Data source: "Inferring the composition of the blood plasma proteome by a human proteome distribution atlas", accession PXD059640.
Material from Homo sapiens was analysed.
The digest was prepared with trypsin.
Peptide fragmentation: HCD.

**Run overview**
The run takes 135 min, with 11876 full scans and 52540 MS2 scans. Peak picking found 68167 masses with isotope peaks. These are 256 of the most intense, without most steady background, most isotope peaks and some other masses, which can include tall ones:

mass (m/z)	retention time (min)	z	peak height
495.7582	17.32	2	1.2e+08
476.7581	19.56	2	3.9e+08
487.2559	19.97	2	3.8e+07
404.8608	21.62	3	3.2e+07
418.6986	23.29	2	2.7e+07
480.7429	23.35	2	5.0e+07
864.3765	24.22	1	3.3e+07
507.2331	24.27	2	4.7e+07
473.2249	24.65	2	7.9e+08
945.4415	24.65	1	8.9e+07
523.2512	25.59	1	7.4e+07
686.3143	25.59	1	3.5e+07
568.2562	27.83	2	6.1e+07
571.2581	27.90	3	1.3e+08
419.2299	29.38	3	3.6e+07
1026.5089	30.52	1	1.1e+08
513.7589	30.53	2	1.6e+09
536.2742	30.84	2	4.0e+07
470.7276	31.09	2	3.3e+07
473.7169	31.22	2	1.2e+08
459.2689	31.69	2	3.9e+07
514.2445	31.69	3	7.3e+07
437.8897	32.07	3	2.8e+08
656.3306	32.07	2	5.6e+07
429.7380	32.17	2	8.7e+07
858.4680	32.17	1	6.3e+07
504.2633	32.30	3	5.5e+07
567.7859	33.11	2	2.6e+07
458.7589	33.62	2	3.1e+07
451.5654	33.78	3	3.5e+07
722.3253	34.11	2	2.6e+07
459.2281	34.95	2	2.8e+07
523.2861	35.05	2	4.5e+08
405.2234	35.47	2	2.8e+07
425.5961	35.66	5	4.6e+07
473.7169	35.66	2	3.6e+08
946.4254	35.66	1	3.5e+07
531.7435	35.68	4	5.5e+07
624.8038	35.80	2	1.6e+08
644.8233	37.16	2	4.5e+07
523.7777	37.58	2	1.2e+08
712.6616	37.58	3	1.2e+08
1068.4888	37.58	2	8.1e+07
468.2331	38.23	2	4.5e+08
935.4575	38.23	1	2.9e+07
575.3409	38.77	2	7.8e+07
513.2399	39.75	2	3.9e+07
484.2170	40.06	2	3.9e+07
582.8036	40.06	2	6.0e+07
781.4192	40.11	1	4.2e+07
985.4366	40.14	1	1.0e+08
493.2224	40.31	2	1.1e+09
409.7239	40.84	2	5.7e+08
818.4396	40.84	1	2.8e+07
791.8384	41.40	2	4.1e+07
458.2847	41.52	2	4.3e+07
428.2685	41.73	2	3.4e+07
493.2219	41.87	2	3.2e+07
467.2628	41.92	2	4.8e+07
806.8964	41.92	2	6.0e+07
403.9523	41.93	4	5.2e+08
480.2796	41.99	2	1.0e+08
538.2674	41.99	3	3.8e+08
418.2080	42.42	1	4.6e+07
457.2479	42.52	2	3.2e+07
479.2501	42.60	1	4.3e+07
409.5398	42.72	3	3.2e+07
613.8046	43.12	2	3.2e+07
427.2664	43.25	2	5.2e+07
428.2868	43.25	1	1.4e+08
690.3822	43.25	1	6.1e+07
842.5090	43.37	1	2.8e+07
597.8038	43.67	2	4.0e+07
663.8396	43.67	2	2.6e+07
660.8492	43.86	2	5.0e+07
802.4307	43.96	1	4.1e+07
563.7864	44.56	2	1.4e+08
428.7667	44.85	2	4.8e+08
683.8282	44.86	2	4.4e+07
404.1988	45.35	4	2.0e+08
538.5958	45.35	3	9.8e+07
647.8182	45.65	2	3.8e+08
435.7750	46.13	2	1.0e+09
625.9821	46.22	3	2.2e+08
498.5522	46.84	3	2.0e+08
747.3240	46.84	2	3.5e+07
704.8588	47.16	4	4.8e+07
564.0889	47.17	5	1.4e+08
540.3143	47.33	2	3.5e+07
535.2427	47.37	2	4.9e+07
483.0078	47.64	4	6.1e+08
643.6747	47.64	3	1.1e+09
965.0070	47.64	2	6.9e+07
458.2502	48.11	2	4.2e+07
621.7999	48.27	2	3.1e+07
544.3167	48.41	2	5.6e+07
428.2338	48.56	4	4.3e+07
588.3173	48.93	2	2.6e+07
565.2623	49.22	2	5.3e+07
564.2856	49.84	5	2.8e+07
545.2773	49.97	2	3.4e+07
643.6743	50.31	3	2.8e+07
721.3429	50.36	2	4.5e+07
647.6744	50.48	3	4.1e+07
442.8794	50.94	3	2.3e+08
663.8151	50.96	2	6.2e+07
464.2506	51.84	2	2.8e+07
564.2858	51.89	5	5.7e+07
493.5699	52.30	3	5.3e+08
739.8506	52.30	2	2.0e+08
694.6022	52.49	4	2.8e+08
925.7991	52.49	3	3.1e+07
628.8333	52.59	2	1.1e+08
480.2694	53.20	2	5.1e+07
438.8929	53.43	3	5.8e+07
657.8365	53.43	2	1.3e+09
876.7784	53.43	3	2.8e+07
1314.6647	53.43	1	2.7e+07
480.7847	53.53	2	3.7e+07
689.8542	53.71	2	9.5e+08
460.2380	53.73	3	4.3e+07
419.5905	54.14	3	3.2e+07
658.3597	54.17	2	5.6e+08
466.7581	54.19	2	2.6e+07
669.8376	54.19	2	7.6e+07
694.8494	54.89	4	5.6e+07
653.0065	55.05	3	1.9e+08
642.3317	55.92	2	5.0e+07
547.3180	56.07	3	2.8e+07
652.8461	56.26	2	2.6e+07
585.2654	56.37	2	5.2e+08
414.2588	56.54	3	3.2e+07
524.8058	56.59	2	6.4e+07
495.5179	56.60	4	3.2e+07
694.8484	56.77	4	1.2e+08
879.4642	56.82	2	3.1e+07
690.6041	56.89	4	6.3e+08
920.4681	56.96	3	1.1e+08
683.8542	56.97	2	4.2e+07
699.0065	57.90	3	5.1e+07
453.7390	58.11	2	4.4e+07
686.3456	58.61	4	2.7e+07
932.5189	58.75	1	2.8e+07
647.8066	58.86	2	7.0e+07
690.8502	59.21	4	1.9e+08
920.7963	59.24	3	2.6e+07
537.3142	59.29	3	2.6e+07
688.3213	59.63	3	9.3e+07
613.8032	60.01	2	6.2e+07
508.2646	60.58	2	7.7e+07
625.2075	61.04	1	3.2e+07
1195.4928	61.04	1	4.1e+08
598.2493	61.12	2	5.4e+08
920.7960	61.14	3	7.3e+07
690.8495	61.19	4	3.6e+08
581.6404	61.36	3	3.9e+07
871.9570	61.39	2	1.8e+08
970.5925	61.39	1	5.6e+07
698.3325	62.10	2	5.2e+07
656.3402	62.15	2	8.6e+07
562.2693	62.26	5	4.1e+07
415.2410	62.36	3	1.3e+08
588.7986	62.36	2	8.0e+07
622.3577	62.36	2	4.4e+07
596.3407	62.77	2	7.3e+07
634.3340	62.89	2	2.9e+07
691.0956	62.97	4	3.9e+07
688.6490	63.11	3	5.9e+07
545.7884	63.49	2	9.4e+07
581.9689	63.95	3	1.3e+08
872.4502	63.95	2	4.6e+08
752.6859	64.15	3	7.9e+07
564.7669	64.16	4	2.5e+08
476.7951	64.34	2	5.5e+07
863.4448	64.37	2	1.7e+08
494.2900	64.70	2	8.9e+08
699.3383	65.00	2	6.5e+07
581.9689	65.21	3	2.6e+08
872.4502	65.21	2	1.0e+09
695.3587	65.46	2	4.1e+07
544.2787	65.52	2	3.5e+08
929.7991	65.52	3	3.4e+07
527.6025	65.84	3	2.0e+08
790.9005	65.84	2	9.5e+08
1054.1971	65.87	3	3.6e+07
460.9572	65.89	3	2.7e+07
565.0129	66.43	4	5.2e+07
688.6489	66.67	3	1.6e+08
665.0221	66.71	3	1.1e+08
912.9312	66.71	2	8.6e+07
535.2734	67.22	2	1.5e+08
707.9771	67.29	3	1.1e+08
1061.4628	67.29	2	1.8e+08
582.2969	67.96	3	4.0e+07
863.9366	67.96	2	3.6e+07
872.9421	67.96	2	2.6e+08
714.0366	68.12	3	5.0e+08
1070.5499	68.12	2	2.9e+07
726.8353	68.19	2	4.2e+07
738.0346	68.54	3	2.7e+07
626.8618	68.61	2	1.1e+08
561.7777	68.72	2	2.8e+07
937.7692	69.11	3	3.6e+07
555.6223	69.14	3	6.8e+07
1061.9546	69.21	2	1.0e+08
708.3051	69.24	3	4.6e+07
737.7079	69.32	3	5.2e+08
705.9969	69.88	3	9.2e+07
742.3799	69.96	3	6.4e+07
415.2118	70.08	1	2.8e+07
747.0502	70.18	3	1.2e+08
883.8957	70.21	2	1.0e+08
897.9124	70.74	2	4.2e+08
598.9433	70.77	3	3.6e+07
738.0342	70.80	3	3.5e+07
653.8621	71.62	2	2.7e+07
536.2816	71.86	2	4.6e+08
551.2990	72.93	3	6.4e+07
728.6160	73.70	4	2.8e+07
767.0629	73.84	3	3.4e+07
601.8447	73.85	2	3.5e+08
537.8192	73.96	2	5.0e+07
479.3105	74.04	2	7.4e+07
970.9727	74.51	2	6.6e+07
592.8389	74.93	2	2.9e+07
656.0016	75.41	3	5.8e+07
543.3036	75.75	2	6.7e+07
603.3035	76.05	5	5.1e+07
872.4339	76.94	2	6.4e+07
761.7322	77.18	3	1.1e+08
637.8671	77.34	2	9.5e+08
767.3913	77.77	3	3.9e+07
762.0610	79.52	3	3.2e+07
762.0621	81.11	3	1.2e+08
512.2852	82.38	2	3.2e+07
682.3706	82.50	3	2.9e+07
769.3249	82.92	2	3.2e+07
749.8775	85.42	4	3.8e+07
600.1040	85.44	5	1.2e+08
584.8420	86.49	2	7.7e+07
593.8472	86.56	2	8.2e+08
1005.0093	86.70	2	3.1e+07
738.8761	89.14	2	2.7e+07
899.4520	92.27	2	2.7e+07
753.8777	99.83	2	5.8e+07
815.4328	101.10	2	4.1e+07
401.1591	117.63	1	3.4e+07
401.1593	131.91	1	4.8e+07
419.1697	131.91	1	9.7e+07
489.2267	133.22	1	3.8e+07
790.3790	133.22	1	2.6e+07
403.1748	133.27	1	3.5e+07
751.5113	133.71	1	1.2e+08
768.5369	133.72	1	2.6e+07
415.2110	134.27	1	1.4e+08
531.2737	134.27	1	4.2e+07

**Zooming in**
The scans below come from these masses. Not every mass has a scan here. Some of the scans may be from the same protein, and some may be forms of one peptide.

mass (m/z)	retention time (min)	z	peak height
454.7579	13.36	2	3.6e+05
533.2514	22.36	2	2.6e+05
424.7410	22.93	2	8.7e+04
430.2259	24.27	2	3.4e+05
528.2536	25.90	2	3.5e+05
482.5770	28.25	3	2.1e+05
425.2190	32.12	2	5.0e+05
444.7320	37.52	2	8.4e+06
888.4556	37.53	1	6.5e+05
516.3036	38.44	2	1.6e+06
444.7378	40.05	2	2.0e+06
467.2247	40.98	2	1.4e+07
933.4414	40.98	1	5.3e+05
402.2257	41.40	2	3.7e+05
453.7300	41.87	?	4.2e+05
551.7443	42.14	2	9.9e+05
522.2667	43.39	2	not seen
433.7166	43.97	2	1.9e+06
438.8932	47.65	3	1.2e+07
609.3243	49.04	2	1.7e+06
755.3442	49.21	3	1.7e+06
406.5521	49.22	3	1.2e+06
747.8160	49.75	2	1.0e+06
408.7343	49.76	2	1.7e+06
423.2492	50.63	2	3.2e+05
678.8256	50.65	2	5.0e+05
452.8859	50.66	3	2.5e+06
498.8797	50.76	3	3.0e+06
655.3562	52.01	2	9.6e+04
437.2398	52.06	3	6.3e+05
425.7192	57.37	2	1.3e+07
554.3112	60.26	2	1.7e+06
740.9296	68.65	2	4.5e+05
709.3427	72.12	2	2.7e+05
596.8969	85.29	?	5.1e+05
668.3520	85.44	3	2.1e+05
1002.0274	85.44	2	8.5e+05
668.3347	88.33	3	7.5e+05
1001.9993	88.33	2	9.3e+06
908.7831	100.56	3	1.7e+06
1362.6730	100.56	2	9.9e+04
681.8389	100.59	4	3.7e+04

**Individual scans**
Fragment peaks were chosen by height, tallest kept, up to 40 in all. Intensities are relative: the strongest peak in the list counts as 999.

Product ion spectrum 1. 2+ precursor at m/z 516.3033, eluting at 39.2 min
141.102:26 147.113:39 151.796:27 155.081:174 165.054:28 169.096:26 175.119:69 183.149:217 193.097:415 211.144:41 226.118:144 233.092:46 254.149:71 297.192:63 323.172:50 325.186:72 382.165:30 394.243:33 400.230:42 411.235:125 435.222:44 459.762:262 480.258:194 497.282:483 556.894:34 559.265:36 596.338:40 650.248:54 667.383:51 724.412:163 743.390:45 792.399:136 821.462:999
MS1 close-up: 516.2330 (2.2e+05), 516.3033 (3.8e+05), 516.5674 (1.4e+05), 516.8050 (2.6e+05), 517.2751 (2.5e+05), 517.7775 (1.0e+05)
Peaks accounted for: y9 = 821.462 | y5 = 497.282 | y10²⁺ = 459.762 | a2 = 183.149 | y5-NH3 = 480.258 | int PG = 155.081 | y8 = 724.412 | int PGA = 226.118 | y9²⁺ = 411.235 | int PGAV = 325.186 | y1 = 175.119 | y7 = 667.383 | int PPGA = 323.172 | y4 = 400.230 | b2 = 211.144
Leading candidate: LPPGAVPPGAR, 99%
From: Proteasome inhibitor PI31 subunit (PSMF1, Q92530)

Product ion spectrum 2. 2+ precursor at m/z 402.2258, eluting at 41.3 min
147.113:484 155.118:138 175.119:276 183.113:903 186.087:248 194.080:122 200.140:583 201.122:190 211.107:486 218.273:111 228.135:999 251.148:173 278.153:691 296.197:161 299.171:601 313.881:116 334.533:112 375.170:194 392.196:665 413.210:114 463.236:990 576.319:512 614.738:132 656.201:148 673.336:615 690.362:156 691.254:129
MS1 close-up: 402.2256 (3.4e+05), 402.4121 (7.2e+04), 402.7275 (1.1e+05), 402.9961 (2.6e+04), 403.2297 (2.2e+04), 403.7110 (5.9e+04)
Peaks accounted for: b2 = 228.135 | y4 = 463.236 | y2 = 278.153 | y3 = 392.196 | y6-NH3 = 673.336 | int NIA = 299.171 | a2 = 200.140 | y5 = 576.319 | b2-NH3 = 211.107 | y1 = 147.113 | int AN = 186.087 | y3-NH3 = 375.170 | y6 = 690.362
Leading candidate: LNIANMK, 99%
From: Adaptin ear-binding coat-associated protein 2 (NECAP2, Q9NVZ3)

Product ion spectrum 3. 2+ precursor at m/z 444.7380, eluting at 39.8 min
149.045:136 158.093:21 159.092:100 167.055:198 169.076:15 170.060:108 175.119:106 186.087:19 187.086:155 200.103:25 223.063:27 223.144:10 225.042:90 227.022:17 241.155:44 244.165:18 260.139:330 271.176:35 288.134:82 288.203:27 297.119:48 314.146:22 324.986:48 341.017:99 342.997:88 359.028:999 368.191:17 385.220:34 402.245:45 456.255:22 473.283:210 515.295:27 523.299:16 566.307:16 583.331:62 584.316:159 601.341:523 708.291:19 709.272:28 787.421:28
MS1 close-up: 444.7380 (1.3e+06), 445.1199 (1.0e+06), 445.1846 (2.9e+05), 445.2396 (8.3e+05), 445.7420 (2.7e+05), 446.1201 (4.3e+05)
Peaks accounted for: y5 = 601.341 | a2 = 260.139 | y4 = 473.283 | y5-NH3 = 584.316 | y1 = 175.119 | immonium W = 159.092 | b2 = 288.134 | y3 = 402.245 | y2-NH3 = 271.176 | y3-NH3 = 385.220 | y6 = 787.421 | y2 = 288.203 | int QA = 200.103 | int QAN = 314.146 | y4-NH3 = 456.255 | y1-NH3 = 158.093 | int AN = 186.087
Leading candidate: TWQANLR, 99%
From: Eukaryotic translation initiation factor 4E (EIF4E, P06730)

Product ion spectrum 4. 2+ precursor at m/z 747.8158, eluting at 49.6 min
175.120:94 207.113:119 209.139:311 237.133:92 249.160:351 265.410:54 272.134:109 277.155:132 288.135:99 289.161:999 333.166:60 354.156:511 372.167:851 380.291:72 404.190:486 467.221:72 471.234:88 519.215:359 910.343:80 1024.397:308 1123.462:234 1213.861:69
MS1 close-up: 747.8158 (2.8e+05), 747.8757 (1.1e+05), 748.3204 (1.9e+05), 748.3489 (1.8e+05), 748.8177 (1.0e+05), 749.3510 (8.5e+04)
Peaks accounted for: y2 = 289.161 | b3 = 372.167 | b3-H2O = 354.156 | y3 = 404.190 | y9 = 1123.462 | y2-NH3 = 272.134 | y1 = 175.120
Leading candidate: YHAENYSPEDNR, 60%; alternatively none of these, 40%
From: Glutamine-dependent NAD(+) synthetase (NADSYN1, Q6IA69), if the peptide is right

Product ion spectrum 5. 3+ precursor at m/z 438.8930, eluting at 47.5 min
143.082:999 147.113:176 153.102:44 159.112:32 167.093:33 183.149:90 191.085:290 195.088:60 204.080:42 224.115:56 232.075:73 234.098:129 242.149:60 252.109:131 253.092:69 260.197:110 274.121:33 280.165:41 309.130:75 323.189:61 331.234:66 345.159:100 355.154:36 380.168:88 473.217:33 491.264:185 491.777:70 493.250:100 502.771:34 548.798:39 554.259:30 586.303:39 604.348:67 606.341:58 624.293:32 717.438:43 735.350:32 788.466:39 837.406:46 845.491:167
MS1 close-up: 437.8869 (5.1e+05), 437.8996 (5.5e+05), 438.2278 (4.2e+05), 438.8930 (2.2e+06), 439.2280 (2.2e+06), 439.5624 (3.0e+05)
Peaks accounted for: a2 = 191.085 | y4 = 491.264 | y1 = 147.113 | y8 = 845.491 | int GGH = 252.109 | y2 = 260.197 | int IC(cam)A = 345.159 | int GGHG = 309.130 | y9²⁺ = 491.777 | y5 = 604.348 | y3 = 331.234 | int GAL = 242.149 | y6 = 717.438 | y11²⁺ = 548.798 | y7 = 788.466
Leading candidate: SMGGHGALIC(cam)ALK, 99%
From: S-formylglutathione hydrolase (ESD, P10768)

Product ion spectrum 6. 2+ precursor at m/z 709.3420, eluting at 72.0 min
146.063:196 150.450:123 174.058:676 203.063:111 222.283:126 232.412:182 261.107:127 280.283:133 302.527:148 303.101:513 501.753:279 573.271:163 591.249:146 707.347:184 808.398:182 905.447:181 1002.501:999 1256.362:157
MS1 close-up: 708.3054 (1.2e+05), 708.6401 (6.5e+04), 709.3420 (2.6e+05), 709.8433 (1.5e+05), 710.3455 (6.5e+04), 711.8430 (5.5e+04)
Peaks accounted for: y9 = 1002.501 | b1 = 174.058 | b2 = 303.101 | y9²⁺ = 501.753 | a1 = 146.063 | y6 = 707.347 | y7 = 808.398 | y8 = 905.447 | int PPTNY = 573.271
Leading candidate: (ac)-MEIPPTNYPASR, 99%
From: Latexin (LXN, Q9BS40)

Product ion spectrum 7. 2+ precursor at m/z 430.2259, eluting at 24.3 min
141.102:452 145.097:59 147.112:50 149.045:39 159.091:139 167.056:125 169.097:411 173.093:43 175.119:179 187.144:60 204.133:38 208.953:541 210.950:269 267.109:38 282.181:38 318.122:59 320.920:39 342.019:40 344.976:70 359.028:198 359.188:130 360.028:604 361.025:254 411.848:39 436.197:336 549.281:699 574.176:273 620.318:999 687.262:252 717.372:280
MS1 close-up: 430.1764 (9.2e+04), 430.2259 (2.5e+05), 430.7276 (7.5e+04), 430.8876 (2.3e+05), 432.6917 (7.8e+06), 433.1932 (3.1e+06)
Peaks accounted for: y5 = 620.318 | y4 = 549.281 | y3 = 436.197 | y6 = 717.372 | y1 = 175.119 | y6²⁺ = 359.188 | y2-NH3 = 318.122 | int PAI = 282.181
Leading candidate: AAPAITC(cam)R, 99%
From: Proteasome inhibitor PI31 subunit (PSMF1, Q92530)

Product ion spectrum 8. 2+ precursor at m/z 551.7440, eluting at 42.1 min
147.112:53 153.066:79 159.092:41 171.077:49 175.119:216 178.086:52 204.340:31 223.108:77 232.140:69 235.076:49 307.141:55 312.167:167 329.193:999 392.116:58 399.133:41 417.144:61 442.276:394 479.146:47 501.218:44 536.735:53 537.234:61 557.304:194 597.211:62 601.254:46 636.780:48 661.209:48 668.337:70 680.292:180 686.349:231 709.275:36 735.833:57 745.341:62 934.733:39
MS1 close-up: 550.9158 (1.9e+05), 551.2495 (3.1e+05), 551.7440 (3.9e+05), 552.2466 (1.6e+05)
Peaks accounted for: y3 = 329.193 | y4 = 442.276 | y6 = 686.349 | y1 = 175.119 | y5 = 557.304 | y3-NH3 = 312.167 | y6-H2O = 668.337 | y2 = 232.140 | b6-CH4SO = 597.211 | b4 = 417.144 | int SM(ox) = 235.076 | b6 = 661.209 | int SM(ox)ED = 479.146 | b4-H2O = 399.133
Leading candidate: (pyro)-QASM(ox)EDIPGR, 99%
From: Latexin (LXN, Q9BS40)

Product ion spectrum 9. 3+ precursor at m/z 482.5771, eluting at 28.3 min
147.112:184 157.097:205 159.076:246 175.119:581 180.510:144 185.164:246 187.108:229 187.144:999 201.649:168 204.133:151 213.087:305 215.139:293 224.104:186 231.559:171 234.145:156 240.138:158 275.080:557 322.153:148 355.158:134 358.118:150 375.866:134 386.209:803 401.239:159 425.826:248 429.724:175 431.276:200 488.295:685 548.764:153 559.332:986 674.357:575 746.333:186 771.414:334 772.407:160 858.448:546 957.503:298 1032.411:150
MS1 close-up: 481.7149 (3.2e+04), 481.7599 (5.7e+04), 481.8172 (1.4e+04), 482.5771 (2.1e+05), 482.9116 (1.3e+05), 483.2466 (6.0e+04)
Peaks accounted for: int TI-CO = 187.144 | y6 = 559.332 | y8²⁺ = 386.209 | y5 = 488.295 | y1 = 175.119 | y7 = 674.357 | b2 = 275.080 | y9 = 858.448 | y8 = 771.414 | int PD = 213.087 | y10 = 957.503 | int TI = 215.139 | int VS = 187.108 | y4 = 431.276 | y9²⁺ = 429.724 | int TIVS = 401.239 | b3-H2O = 358.118
Leading candidate: NC(cam)TIVSPDAGGAKR, 99%
From: Ribose-phosphate pyrophosphokinase 1 (PRPS1, P60891)

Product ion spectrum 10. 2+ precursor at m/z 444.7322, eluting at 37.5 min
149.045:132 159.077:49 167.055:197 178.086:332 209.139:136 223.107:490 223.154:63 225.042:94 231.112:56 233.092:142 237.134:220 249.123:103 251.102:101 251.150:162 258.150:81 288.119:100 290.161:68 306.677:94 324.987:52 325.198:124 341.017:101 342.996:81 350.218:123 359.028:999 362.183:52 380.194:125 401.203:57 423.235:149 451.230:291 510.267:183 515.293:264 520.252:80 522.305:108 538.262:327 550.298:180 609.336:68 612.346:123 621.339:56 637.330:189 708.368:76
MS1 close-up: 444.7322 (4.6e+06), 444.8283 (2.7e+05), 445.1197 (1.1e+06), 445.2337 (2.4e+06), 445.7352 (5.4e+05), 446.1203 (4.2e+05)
Peaks accounted for: y5 = 515.293 | y6 = 612.346 | a2 = 249.123 | y6²⁺ = 306.677 | y5²⁺ = 258.150
Leading candidate: EFPPATAR, 85%; alternatively none of these, 15%
From: Proteasome inhibitor PI31 subunit (PSMF1, Q92530)

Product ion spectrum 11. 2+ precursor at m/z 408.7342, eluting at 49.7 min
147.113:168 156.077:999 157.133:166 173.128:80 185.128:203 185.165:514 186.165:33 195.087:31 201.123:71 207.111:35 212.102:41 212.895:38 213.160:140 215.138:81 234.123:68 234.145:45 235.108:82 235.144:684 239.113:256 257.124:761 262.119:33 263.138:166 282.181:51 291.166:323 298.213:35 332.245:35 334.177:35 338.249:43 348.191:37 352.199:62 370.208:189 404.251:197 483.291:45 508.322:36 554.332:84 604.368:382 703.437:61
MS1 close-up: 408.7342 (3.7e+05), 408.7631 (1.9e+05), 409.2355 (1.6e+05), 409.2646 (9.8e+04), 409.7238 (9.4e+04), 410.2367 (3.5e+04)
Peaks accounted for: y1 = 156.077 | y2 = 257.124 | a2 = 235.144 | y2-H2O = 239.113 | int AI = 185.128 | y3 = 370.208 | b2 = 263.138 | int AI-CO = 157.133 | y5 = 554.332 | int YA = 235.108 | int LT = 215.138 | y3-H2O = 352.199 | y4 = 483.291 | int YAI = 348.191 | b3 = 334.177 | int AIL = 298.213 | int YA-CO = 207.111
Leading candidate: VYAILTH, 98%
From: Ribose-phosphate pyrophosphokinase 1 (PRPS1, P60891) (or a close relative)

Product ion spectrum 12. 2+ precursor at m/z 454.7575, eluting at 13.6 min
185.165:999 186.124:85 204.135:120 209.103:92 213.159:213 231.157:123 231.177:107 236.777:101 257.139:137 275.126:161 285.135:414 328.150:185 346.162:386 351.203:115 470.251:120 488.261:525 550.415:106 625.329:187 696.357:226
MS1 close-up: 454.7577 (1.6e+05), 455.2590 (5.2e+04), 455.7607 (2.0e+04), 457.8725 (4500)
Peaks accounted for: y4 = 488.261 | y2 = 204.135 | y4-H2O = 470.251 | y3 = 351.203 | b2 = 209.103 | y2-H2O = 186.124
Leading candidate: AHVLHFGK, 75%; alternatively none of these, 25%
From: Mini-chromosome maintenance complex-binding protein (MCMBP, Q9BTE3), if the peptide is right

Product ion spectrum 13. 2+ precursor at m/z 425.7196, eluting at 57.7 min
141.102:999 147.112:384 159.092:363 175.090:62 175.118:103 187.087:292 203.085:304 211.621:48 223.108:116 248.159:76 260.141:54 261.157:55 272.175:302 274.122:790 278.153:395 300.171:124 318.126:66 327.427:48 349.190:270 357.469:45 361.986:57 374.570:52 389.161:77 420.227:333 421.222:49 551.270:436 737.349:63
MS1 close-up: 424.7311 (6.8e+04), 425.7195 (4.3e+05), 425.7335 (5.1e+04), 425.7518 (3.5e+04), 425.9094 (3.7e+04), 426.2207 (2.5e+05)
Peaks accounted for: int MAA = 274.122 | y5 = 551.270 | y2 = 278.153 | y1 = 147.112 | immonium W = 159.092 | y4 = 420.227 | int MA = 203.085 | a2 = 272.175 | y3 = 349.190 | b2 = 300.171 | int WMA = 389.161 | int WM = 318.126 | y6 = 737.349 | int MA-CO = 175.090 | y2-H2O = 260.141
Leading candidate: LWMAAMK, 99%
From: Glutathione S-transferase omega-1 (GSTO1, P78417)

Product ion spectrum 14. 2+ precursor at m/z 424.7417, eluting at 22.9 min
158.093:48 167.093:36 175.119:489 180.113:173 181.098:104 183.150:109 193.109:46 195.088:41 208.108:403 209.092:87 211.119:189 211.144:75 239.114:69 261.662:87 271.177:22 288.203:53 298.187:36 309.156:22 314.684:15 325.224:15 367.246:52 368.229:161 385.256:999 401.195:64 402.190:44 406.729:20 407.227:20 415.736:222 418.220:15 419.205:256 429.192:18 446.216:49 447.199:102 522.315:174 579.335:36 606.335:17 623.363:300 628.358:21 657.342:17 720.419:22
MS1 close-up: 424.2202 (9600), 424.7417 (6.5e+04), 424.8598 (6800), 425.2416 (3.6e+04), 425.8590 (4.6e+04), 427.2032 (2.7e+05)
Peaks accounted for: y3 = 385.256 | y1 = 175.119 | b2-H2O = 208.108 | y5 = 623.363 | parent-H2O²⁺ = 415.736 | int TH-CO = 211.119 | y4 = 522.315 | y3-NH3 = 368.229 | int PI-CO = 183.150 | b4-NH3 = 447.199 | b2-NH3 = 209.092 | y4²⁺ = 261.662 | int PI = 211.144 | int TH = 239.114 | y2 = 288.203 | y3-H2O = 367.246 | b4-H2O = 446.216 | y1-NH3 = 158.093 | y2-NH3 = 271.177 | y6 = 720.419 | b3-H2O = 309.156 | y5-NH3 = 606.335 | b6-NH3 = 657.342
Leading candidate: QPTHPIR, 99%
From: 14-3-3 protein zeta/delta (YWHAZ, P63104) (or a close relative)

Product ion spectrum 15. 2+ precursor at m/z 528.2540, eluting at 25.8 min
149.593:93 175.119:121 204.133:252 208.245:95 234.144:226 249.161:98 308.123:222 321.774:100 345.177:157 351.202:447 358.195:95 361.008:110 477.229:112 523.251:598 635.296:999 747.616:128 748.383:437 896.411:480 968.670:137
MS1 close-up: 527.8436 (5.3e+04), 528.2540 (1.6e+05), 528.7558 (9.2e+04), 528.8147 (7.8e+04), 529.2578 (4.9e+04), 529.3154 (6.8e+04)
Peaks accounted for: y6 = 635.296 | y7 = 748.383 | y2 = 234.144 | b3 = 308.123 | y3-NH3 = 345.177 | y4 = 477.229
Leading candidate: SGYLGTDQSK, 90%
From: S-formylglutathione hydrolase (ESD, P10768)

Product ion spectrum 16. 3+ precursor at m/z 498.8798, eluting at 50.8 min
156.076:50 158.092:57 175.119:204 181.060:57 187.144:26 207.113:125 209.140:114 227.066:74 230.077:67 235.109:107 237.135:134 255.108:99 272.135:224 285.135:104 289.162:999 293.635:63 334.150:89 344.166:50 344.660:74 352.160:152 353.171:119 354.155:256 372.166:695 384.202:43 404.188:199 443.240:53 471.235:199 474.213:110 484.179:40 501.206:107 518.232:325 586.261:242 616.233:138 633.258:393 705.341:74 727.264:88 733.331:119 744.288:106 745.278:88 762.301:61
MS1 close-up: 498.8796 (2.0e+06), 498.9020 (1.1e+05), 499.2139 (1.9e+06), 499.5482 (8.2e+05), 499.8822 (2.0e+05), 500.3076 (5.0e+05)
Peaks accounted for: y2 = 289.162 | b3 = 372.166 | b3-H2O = 354.155 | y2-NH3 = 272.135 | y1 = 175.119 | y3 = 404.188 | b4 = 501.206 | int DN = 230.077 | y1-NH3 = 158.092
Leading candidate: YHAENYSPEDNR, 70%; alternatively none of these, 30%
From: Glutamine-dependent NAD(+) synthetase (NADSYN1, Q6IA69), if the peptide is right

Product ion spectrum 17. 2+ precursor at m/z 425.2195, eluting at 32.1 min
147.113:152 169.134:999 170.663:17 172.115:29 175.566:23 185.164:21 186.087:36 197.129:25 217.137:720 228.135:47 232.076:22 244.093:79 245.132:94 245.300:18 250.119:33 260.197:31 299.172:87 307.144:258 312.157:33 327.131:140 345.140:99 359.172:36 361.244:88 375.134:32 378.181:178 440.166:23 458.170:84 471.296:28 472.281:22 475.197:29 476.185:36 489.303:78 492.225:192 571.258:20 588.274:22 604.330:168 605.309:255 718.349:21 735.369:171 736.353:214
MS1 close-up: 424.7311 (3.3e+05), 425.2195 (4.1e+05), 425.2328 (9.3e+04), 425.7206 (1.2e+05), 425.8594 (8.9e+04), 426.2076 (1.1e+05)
Peaks accounted for: a2 = 217.137 | y2 = 307.144 | y5 = 605.309 | y6 = 736.353 | y4 = 492.225 | y3 = 378.181 | y1 = 147.113 | b2 = 245.132 | int INA = 299.172 | int IN = 228.135 | int MIN = 359.172 | int NA = 186.087 | y4-NH3 = 475.197 | int AC(cam) = 232.076
Leading candidate: IMINAC(cam)K, 99%
From: Ribose-phosphate pyrophosphokinase 1 (PRPS1, P60891) (or a close relative)

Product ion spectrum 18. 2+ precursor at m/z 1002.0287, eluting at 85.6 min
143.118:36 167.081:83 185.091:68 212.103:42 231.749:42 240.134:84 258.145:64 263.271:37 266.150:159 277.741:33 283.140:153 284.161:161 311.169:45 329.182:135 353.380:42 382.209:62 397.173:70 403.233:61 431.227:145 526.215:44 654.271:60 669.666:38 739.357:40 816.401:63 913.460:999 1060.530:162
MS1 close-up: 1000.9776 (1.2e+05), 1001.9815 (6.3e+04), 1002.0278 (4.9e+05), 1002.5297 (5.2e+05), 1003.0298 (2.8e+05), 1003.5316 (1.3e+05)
Peaks accounted for: y8 = 913.460 | y9 = 1060.530 | int PSV = 284.161 | int PSV-H2O = 266.150 | int PSVF = 431.227 | b4 = 329.182 | b3-H2O = 240.134 | int PS-H2O = 167.081 | int PPSD = 397.173 | int PS = 185.091 | b3 = 258.145 | y7 = 816.401 | b5-H2O = 382.209 | int PPSDEQ = 654.271 | b4-H2O = 311.169 | int PPSDE = 526.215
Leading candidate: GTVAAPSVFIFPPSDEQLK, 90%
From: Immunoglobulin kappa light chain (P0DOX7)

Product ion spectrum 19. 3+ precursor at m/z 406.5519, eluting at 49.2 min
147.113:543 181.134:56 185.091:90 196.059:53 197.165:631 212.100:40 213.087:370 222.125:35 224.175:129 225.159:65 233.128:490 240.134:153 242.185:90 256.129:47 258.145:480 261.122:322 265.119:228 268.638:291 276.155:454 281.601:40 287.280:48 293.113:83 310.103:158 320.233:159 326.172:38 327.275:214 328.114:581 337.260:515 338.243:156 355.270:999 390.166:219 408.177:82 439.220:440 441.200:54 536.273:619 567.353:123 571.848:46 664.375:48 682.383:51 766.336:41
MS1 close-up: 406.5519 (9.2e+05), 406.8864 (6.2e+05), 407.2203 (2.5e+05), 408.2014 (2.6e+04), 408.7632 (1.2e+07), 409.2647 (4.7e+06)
Peaks accounted for: b3 = 355.270 | y4 = 536.273 | int PDD = 328.114 | y1 = 147.113 | b3-H2O = 337.260 | int PY-CO = 233.128 | y2-H2O = 258.145 | y2 = 276.155 | y3 = 439.220 | int PD = 213.087 | int PY = 261.122 | y4²⁺ = 268.638 | int YE-CO = 265.119 | int PYE = 390.166 | a3 = 327.275 | b3-NH3 = 338.243 | b2-H2O = 224.175 | b5 = 567.353 | b2 = 242.185 | int PD-CO = 185.091 | int YE = 293.113 | b2-NH3 = 225.159 | int LPDD = 441.200 | b6 = 682.383 | b6-H2O = 664.375 | y6 = 766.336 | int LPD = 326.172
Leading candidate: KLLPDDPYEK, 99%
From: Glutathione S-transferase omega-1 (GSTO1, P78417)

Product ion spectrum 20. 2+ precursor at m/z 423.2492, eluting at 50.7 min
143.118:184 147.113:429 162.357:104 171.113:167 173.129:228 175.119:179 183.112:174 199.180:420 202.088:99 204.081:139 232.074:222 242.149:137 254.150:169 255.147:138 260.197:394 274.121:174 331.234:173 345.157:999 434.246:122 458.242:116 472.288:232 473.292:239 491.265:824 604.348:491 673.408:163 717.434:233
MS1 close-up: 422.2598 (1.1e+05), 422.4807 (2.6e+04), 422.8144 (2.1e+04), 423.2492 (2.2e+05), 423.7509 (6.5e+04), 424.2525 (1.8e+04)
Compared with scan 5, this peptide measures about 469.17 Da lighter. Shared peaks include scan 5's y1, y2, y3, y4, y5 and y6.
Peaks accounted for: int IC(cam)A = 345.157 | y4 = 491.265 | y5 = 604.348 | y1 = 147.113 | y2 = 260.197 | y6 = 717.434 | y3 = 331.234 | b3 = 242.149 | int ALIC(cam) = 458.242
Leading candidate: GALIC(cam)ALK, 99%
From: S-formylglutathione hydrolase (ESD, P10768)

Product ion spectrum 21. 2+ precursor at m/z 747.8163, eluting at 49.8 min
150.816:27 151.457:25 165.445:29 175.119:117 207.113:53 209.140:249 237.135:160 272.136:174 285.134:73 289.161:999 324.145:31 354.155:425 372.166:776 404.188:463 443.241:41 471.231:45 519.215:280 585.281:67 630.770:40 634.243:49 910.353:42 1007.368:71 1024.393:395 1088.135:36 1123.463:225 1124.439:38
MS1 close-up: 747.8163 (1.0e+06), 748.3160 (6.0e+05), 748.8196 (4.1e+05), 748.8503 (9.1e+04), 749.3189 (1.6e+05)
Peaks accounted for: -
Leading candidate: unidentified

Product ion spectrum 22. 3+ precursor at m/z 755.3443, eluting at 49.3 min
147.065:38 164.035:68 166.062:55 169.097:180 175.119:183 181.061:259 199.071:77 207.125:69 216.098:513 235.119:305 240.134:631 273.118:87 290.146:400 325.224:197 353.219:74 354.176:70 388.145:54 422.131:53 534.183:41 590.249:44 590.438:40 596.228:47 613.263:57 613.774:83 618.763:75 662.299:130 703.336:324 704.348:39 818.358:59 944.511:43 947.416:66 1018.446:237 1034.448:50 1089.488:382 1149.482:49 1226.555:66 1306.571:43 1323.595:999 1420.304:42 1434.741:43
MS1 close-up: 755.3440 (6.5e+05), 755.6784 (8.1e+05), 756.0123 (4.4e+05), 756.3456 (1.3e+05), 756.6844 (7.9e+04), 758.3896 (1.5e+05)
Peaks accounted for: y12 = 1323.595 | int PAA = 240.134 | b2 = 216.098 | y2 = 290.146 | y10 = 1089.488 | y6 = 703.336 | int PH = 235.119 | y9 = 1018.446 | y1 = 175.119 | int PA = 169.097 | y12²⁺ = 662.299 | b3 = 273.118 | y11²⁺ = 613.774 | b2-NH3 = 199.071 | int PAAI = 353.219 | int NPAA = 354.176 | int PH-CO = 207.125 | y8 = 947.416 | y11 = 1226.555 | y7 = 818.358 | b4 = 388.145 | y5 = 590.249 | y12-NH3 = 1306.571
Leading candidate: SQGDSNPAAIPHAAEDIQGDDR, 99%
From: Platelet-activating factor acetylhydrolase IB subunit alpha2 (PAFAH1B2, P68402)

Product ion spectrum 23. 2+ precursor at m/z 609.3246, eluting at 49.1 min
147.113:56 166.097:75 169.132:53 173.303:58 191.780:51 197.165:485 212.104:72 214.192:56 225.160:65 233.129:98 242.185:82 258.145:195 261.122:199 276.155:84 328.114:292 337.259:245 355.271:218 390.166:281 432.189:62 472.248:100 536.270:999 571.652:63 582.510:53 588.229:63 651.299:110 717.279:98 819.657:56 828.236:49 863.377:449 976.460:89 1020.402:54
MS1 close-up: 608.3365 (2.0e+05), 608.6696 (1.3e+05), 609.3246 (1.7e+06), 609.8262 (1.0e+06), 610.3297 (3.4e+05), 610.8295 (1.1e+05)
Same neutral mass as scan 19, at another charge and at about the same time. Shared peaks include that scan's b2, b3, y1, y2 and y4.
Peaks accounted for: y4 = 536.270 | y7 = 863.377 | int PDD = 328.114 | int PYE = 390.166 | b3-H2O = 337.259 | b3 = 355.271 | int PY = 261.122 | y2-H2O = 258.145 | y5 = 651.299 | int PY-CO = 233.129 | y8 = 976.460 | y2 = 276.155 | b2 = 242.185 | b2-NH3 = 225.160 | int PDDPY = 588.229 | y7²⁺ = 432.189 | a2 = 214.192 | y1 = 147.113
Leading candidate: KLLPDDPYEK, 99%
From: Glutathione S-transferase omega-1 (GSTO1, P78417)

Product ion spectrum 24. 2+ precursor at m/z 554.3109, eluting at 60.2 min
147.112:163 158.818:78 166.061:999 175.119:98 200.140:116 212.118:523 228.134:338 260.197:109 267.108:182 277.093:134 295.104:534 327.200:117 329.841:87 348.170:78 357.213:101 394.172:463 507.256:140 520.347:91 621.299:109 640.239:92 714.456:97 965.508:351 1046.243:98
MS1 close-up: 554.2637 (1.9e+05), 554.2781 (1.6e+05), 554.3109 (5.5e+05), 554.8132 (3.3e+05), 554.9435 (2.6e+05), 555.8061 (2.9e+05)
Peaks accounted for: b1 = 166.061 | b2 = 295.104 | b3 = 394.172 | int IN = 228.134 | a2 = 267.108 | y1 = 147.112 | b4 = 507.256 | b2-H2O = 277.093 | int VIN = 327.200 | int IN-CO = 200.140 | b5 = 621.299 | y2 = 260.197 | y3-NH3 = 357.213 | y6 = 714.456
Leading candidate: (fo)-HEVININLK, 90%
From: Glutathione S-transferase omega-1 (GSTO1, P78417)

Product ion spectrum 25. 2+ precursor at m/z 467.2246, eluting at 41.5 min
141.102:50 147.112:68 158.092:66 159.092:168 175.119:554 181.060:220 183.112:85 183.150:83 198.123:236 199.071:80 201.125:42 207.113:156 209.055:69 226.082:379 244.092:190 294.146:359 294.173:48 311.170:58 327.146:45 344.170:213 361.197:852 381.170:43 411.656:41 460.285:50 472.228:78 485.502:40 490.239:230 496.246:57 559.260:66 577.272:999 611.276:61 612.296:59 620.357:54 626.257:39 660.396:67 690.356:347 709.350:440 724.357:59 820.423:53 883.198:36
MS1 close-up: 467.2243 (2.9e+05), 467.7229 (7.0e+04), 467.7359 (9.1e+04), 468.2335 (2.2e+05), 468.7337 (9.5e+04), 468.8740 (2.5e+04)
Peaks accounted for: y4 = 577.272 | y2 = 361.197 | y1 = 175.119 | b2-H2O = 226.082 | y5 = 690.356 | y3 = 490.239 | y2-NH3 = 344.170 | b2 = 244.092 | immonium W = 159.092 | int IS-H2O = 183.112 | y3-H2O = 472.228 | y4-H2O = 559.260 | y1-NH3 = 158.092 | int IS = 201.125
Leading candidate: ENISEWR, 99%
From: Ribose-phosphate pyrophosphokinase 1 (PRPS1, P60891)

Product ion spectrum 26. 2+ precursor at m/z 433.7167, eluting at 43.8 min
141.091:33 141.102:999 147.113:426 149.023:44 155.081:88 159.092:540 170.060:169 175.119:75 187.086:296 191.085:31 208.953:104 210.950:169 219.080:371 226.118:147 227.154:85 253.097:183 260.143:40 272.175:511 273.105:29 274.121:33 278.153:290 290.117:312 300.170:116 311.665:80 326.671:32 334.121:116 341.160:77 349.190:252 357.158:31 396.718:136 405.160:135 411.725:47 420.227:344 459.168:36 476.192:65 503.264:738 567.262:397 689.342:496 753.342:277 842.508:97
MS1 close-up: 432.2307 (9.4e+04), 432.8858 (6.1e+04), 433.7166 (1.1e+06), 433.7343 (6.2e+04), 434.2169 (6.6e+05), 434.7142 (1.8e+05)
Against scan 13, the neutral mass is about 15.99 Da heavier. Shared peaks include scan 13's b2, y1, y2, y3 and y4. Shifted by that mass: scan 13's y5 to 567.262, y6 to 753.342.
Peaks accounted for: y5-CH4SO = 503.264 | immonium W = 159.092 | a2 = 272.175 | y6-CH4SO = 689.342 | y1 = 147.113 | y5 = 567.262 | y4 = 420.227 | int M(ox)AA = 290.117 | y2 = 278.153 | y6 = 753.342 | y3 = 349.190 | int WM(ox)A = 405.160 | b2 = 300.170 | int WM(ox)AA = 476.192 | y2-H2O = 260.143 | int AAM = 274.121
Leading candidate: LWM(ox)AAMK, 99%
From: Glutathione S-transferase omega-1 (GSTO1, P78417)

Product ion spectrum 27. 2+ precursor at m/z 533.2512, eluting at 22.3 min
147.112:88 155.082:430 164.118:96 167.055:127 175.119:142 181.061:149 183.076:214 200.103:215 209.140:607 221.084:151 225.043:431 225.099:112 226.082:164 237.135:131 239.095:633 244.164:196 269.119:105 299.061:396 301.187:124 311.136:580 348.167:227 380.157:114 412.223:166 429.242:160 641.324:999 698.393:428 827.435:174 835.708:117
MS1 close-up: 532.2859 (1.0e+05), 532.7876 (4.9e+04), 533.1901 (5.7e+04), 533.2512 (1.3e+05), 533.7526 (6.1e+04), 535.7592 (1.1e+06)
Peaks accounted for: y6 = 641.324 | b3 = 311.136 | a2 = 155.082 | b2 = 183.076 | y2 = 244.164 | y4-NH3 = 412.223 | y4 = 429.242 | y3 = 301.187 | y1 = 147.112
Leading candidate: (pyro)-QAQNPDQGPK, 99%
From: Adaptin ear-binding coat-associated protein 2 (NECAP2, Q9NVZ3)

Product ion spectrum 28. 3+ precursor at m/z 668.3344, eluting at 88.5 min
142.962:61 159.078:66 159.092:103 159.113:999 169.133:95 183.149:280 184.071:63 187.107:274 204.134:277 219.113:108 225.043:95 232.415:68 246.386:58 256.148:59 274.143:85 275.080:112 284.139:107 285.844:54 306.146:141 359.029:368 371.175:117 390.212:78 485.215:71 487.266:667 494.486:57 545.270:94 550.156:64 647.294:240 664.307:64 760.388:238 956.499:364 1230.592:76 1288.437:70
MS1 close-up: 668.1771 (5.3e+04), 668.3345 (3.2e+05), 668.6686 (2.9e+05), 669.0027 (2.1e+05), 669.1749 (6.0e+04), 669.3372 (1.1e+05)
Peaks accounted for: a2 = 159.113 | y4 = 487.266 | y8 = 956.499 | y2 = 204.134 | b2 = 187.107 | y5 = 647.294 | y6 = 760.388 | int SAF = 306.146 | int PIC(cam) = 371.175 | int C(cam)N = 275.080 | int AF = 219.113 | int PW = 284.139 | immonium W = 159.092 | b6-H2O = 545.270 | b3 = 274.143 | y3 = 390.212 | y10 = 1230.592 | int PIC(cam)N = 485.215 | int SA = 159.078
Leading candidate: SVSAFAPIC(cam)NPVLC(cam)PWGK, 99%
From: S-formylglutathione hydrolase (ESD, P10768)

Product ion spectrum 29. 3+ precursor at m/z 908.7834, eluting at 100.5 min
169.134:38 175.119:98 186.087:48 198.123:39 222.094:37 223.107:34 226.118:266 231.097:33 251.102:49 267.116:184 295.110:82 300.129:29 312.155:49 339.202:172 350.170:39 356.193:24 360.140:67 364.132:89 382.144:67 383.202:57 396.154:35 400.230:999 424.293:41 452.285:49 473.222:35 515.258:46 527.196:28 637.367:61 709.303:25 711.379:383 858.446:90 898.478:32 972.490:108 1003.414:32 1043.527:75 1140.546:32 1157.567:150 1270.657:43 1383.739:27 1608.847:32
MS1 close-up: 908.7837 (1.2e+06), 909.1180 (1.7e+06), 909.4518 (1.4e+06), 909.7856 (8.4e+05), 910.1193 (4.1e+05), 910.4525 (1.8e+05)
Peaks accounted for: y3 = 400.230 | y6 = 711.379 | int PQ = 226.118 | a2 = 267.116 | int LPQ = 339.202 | y10 = 1157.567 | y8 = 972.490 | y1 = 175.119 | y7 = 858.446 | b3-H2O = 364.132 | b2 = 295.110 | y9 = 1043.527 | int TEE = 360.140 | b3 = 382.144 | int PQLINA = 637.367 | y3-NH3 = 383.202 | int PVD = 312.155 | int LPQL = 452.285 | int YS = 251.102 | int NA = 186.087 | y4 = 515.258 | y11 = 1270.657 | int PQ-CO = 198.123 | int SYV = 350.170 | int TEEL = 473.222 | int YS-CO = 223.107 | int TE = 231.097 | y14 = 1608.847 | y10-NH3 = 1140.546 | b8 = 1003.414 | int NAN = 300.129 | b4-H2O = 527.196 | y12 = 1383.739 | y6²⁺ = 356.193
Leading candidate: MYSYVTEELPQLINANFPVDPQR, 99%
From: S-formylglutathione hydrolase (ESD, P10768)

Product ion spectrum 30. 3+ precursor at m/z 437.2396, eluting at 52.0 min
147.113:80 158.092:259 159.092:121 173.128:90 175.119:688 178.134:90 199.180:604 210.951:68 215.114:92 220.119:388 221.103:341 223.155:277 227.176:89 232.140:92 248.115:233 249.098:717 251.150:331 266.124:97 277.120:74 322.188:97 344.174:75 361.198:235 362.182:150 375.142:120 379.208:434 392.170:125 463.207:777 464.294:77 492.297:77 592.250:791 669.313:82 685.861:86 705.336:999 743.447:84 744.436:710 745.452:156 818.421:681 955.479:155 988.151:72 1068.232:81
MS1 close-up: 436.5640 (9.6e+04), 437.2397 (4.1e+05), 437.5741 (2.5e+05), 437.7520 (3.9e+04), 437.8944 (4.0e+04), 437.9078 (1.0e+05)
Peaks accounted for: y6 = 705.336 | y5 = 592.250 | y4 = 463.207 | y1 = 175.119 | y7 = 818.421 | a2 = 199.180 | int LQH = 379.208 | int HL = 251.150 | int HL-CO = 223.155 | y1-NH3 = 158.092 | y8 = 955.479 | y3 = 392.170 | y3-NH3 = 375.142 | int QH = 266.124 | y2-NH3 = 215.114 | y2 = 232.140 | b2 = 227.176 | b4 = 492.297
Leading candidate: LLQHLLEAC(cam)GR, 99%
From: Pyrroline-5-carboxylate reductase 3 (PYCR3, Q53H96)

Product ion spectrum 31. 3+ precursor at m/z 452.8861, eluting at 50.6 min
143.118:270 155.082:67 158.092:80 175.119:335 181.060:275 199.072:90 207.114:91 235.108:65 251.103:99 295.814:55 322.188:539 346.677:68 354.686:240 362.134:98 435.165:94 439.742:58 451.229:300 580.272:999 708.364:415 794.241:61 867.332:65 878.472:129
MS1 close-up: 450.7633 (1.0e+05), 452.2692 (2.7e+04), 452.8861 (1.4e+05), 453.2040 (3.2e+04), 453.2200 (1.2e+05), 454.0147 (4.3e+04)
Peaks accounted for: y4 = 580.272 | y2 = 322.188 | y5 = 708.364 | y1 = 175.119 | y3 = 451.229 | y5²⁺ = 354.686 | y7 = 878.472 | int YA-CO = 207.114 | y1-NH3 = 158.092 | int YA = 235.108 | y7²⁺ = 439.742
Leading candidate: EDYAGLKEEFR, 99%
From: Glutathione S-transferase omega-1 (GSTO1, P78417)

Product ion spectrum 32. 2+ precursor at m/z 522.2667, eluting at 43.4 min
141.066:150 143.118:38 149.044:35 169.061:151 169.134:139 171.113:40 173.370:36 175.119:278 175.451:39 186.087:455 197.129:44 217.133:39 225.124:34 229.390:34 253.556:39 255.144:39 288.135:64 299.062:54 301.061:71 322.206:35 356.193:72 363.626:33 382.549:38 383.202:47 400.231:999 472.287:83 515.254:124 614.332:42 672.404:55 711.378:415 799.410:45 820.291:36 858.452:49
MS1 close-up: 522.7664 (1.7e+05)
Relative to scan 29, this peptide measures about 1680.81 Da lighter. The peaks in common include scan 29's y1, y3, y4, y6, y6²⁺ and y7.
Peaks accounted for: y3 = 400.231 | b2 = 186.087 | y6 = 711.378 | y1 = 175.119 | b2-NH3 = 169.061 | int PV-CO = 169.134 | y4 = 515.254 | y6²⁺ = 356.193 | y7 = 858.452 | y3-NH3 = 383.202 | int PV = 197.129 | y5 = 614.332
Leading candidate: ANFPVDPQR, 99%
From: S-formylglutathione hydrolase (ESD, P10768)

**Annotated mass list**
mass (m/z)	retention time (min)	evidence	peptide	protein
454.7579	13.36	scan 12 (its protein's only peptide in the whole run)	AHVLHFGK (uncertain)	MCMBP, if the peptide is right (rests on one peptide)
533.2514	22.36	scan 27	(pyro)-QAQNPDQGPK	NECAP2
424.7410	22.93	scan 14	QPTHPIR	YWHAZ (or a close relative)
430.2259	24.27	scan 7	AAPAITC(cam)R	PSMF1
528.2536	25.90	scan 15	SGYLGTDQSK	ESD
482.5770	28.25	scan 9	NC(cam)TIVSPDAGGAKR	PRPS1
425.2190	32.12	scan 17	IMINAC(cam)K	PRPS1 (or a close relative)
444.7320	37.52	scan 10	EFPPATAR	PSMF1
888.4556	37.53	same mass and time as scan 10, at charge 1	EFPPATAR	PSMF1
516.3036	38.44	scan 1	LPPGAVPPGAR	PSMF1
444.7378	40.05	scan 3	TWQANLR	EIF4E
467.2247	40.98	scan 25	ENISEWR	PRPS1
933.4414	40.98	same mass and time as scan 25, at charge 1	ENISEWR	PRPS1
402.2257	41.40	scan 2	LNIANMK	NECAP2
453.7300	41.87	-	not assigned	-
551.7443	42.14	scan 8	(pyro)-QASM(ox)EDIPGR	LXN
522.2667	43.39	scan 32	ANFPVDPQR	ESD
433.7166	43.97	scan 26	LWM(ox)AAMK	GSTO1
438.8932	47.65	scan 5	SMGGHGALIC(cam)ALK	ESD
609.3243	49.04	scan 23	KLLPDDPYEK	GSTO1
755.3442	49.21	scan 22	SQGDSNPAAIPHAAEDIQGDDR	PAFAH1B2
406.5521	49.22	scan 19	KLLPDDPYEK	GSTO1
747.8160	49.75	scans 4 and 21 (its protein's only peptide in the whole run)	YHAENYSPEDNR (uncertain)	NADSYN1, if the peptide is right (rests on one peptide)
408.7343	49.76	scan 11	VYAILTH	PRPS1 (or a close relative)
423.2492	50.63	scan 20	GALIC(cam)ALK	ESD
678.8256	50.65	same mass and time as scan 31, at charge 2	EDYAGLKEEFR	GSTO1
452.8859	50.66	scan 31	EDYAGLKEEFR	GSTO1
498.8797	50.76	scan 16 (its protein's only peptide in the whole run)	YHAENYSPEDNR (uncertain)	NADSYN1, if the peptide is right (rests on one peptide)
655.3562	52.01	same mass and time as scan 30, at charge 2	LLQHLLEAC(cam)GR	PYCR3
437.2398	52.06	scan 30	LLQHLLEAC(cam)GR	PYCR3
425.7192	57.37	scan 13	LWMAAMK	GSTO1
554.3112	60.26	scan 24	(fo)-HEVININLK	GSTO1
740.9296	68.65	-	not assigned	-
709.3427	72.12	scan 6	(ac)-MEIPPTNYPASR	LXN
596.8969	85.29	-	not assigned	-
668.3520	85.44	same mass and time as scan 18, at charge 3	GTVAAPSVFIFPPSDEQLK	Immunoglobulin kappa light chain (P0DOX7)
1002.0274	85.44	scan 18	GTVAAPSVFIFPPSDEQLK	Immunoglobulin kappa light chain (P0DOX7)
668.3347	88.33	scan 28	SVSAFAPIC(cam)NPVLC(cam)PWGK	ESD
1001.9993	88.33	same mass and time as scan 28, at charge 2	SVSAFAPIC(cam)NPVLC(cam)PWGK	ESD
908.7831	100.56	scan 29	MYSYVTEELPQLINANFPVDPQR	ESD
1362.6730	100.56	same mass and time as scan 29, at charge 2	MYSYVTEELPQLINANFPVDPQR	ESD
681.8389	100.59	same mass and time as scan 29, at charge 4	MYSYVTEELPQLINANFPVDPQR	ESD

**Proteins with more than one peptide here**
- Scans 1, 7 and 10: 3 peptides of Proteasome inhibitor PI31 subunit (PSMF1, Q92530). These scans cover residues 11-18, 157-164 and 232-242 of its 271 residues.
- Scans 2 and 27: 2 peptides of Adaptin ear-binding coat-associated protein 2 (NECAP2, Q9NVZ3). These scans cover residues 138-147 and 160-166 of its 263 residues.
- Scans 5, 15, 20, 28, 29 and 32: 6 peptides of S-formylglutathione hydrolase (ESD, P10768). These scans cover residues 120-142, 149-161, 168-185 and 189-198 of its 282 residues.
- Scans 6 and 8: 2 peptides of Latexin (LXN, Q9BS40). These scans cover residues 1-12 and 39-48 of its 222 residues.
- Scans 9, 11, 17 and 25: 4 peptides of Ribose-phosphate pyrophosphokinase 1 (PRPS1, P60891). These scans cover residues 72-78, 157-177 and 244-250 of its 318 residues. 2 of the peptides could also come from a close relative.
- Scans 13, 19, 23, 24, 26 and 31: 4 peptides of Glutathione S-transferase omega-1 (GSTO1, P78417). These scans cover residues 49-57, 101-110, 137-147 and 201-207 of its 241 residues.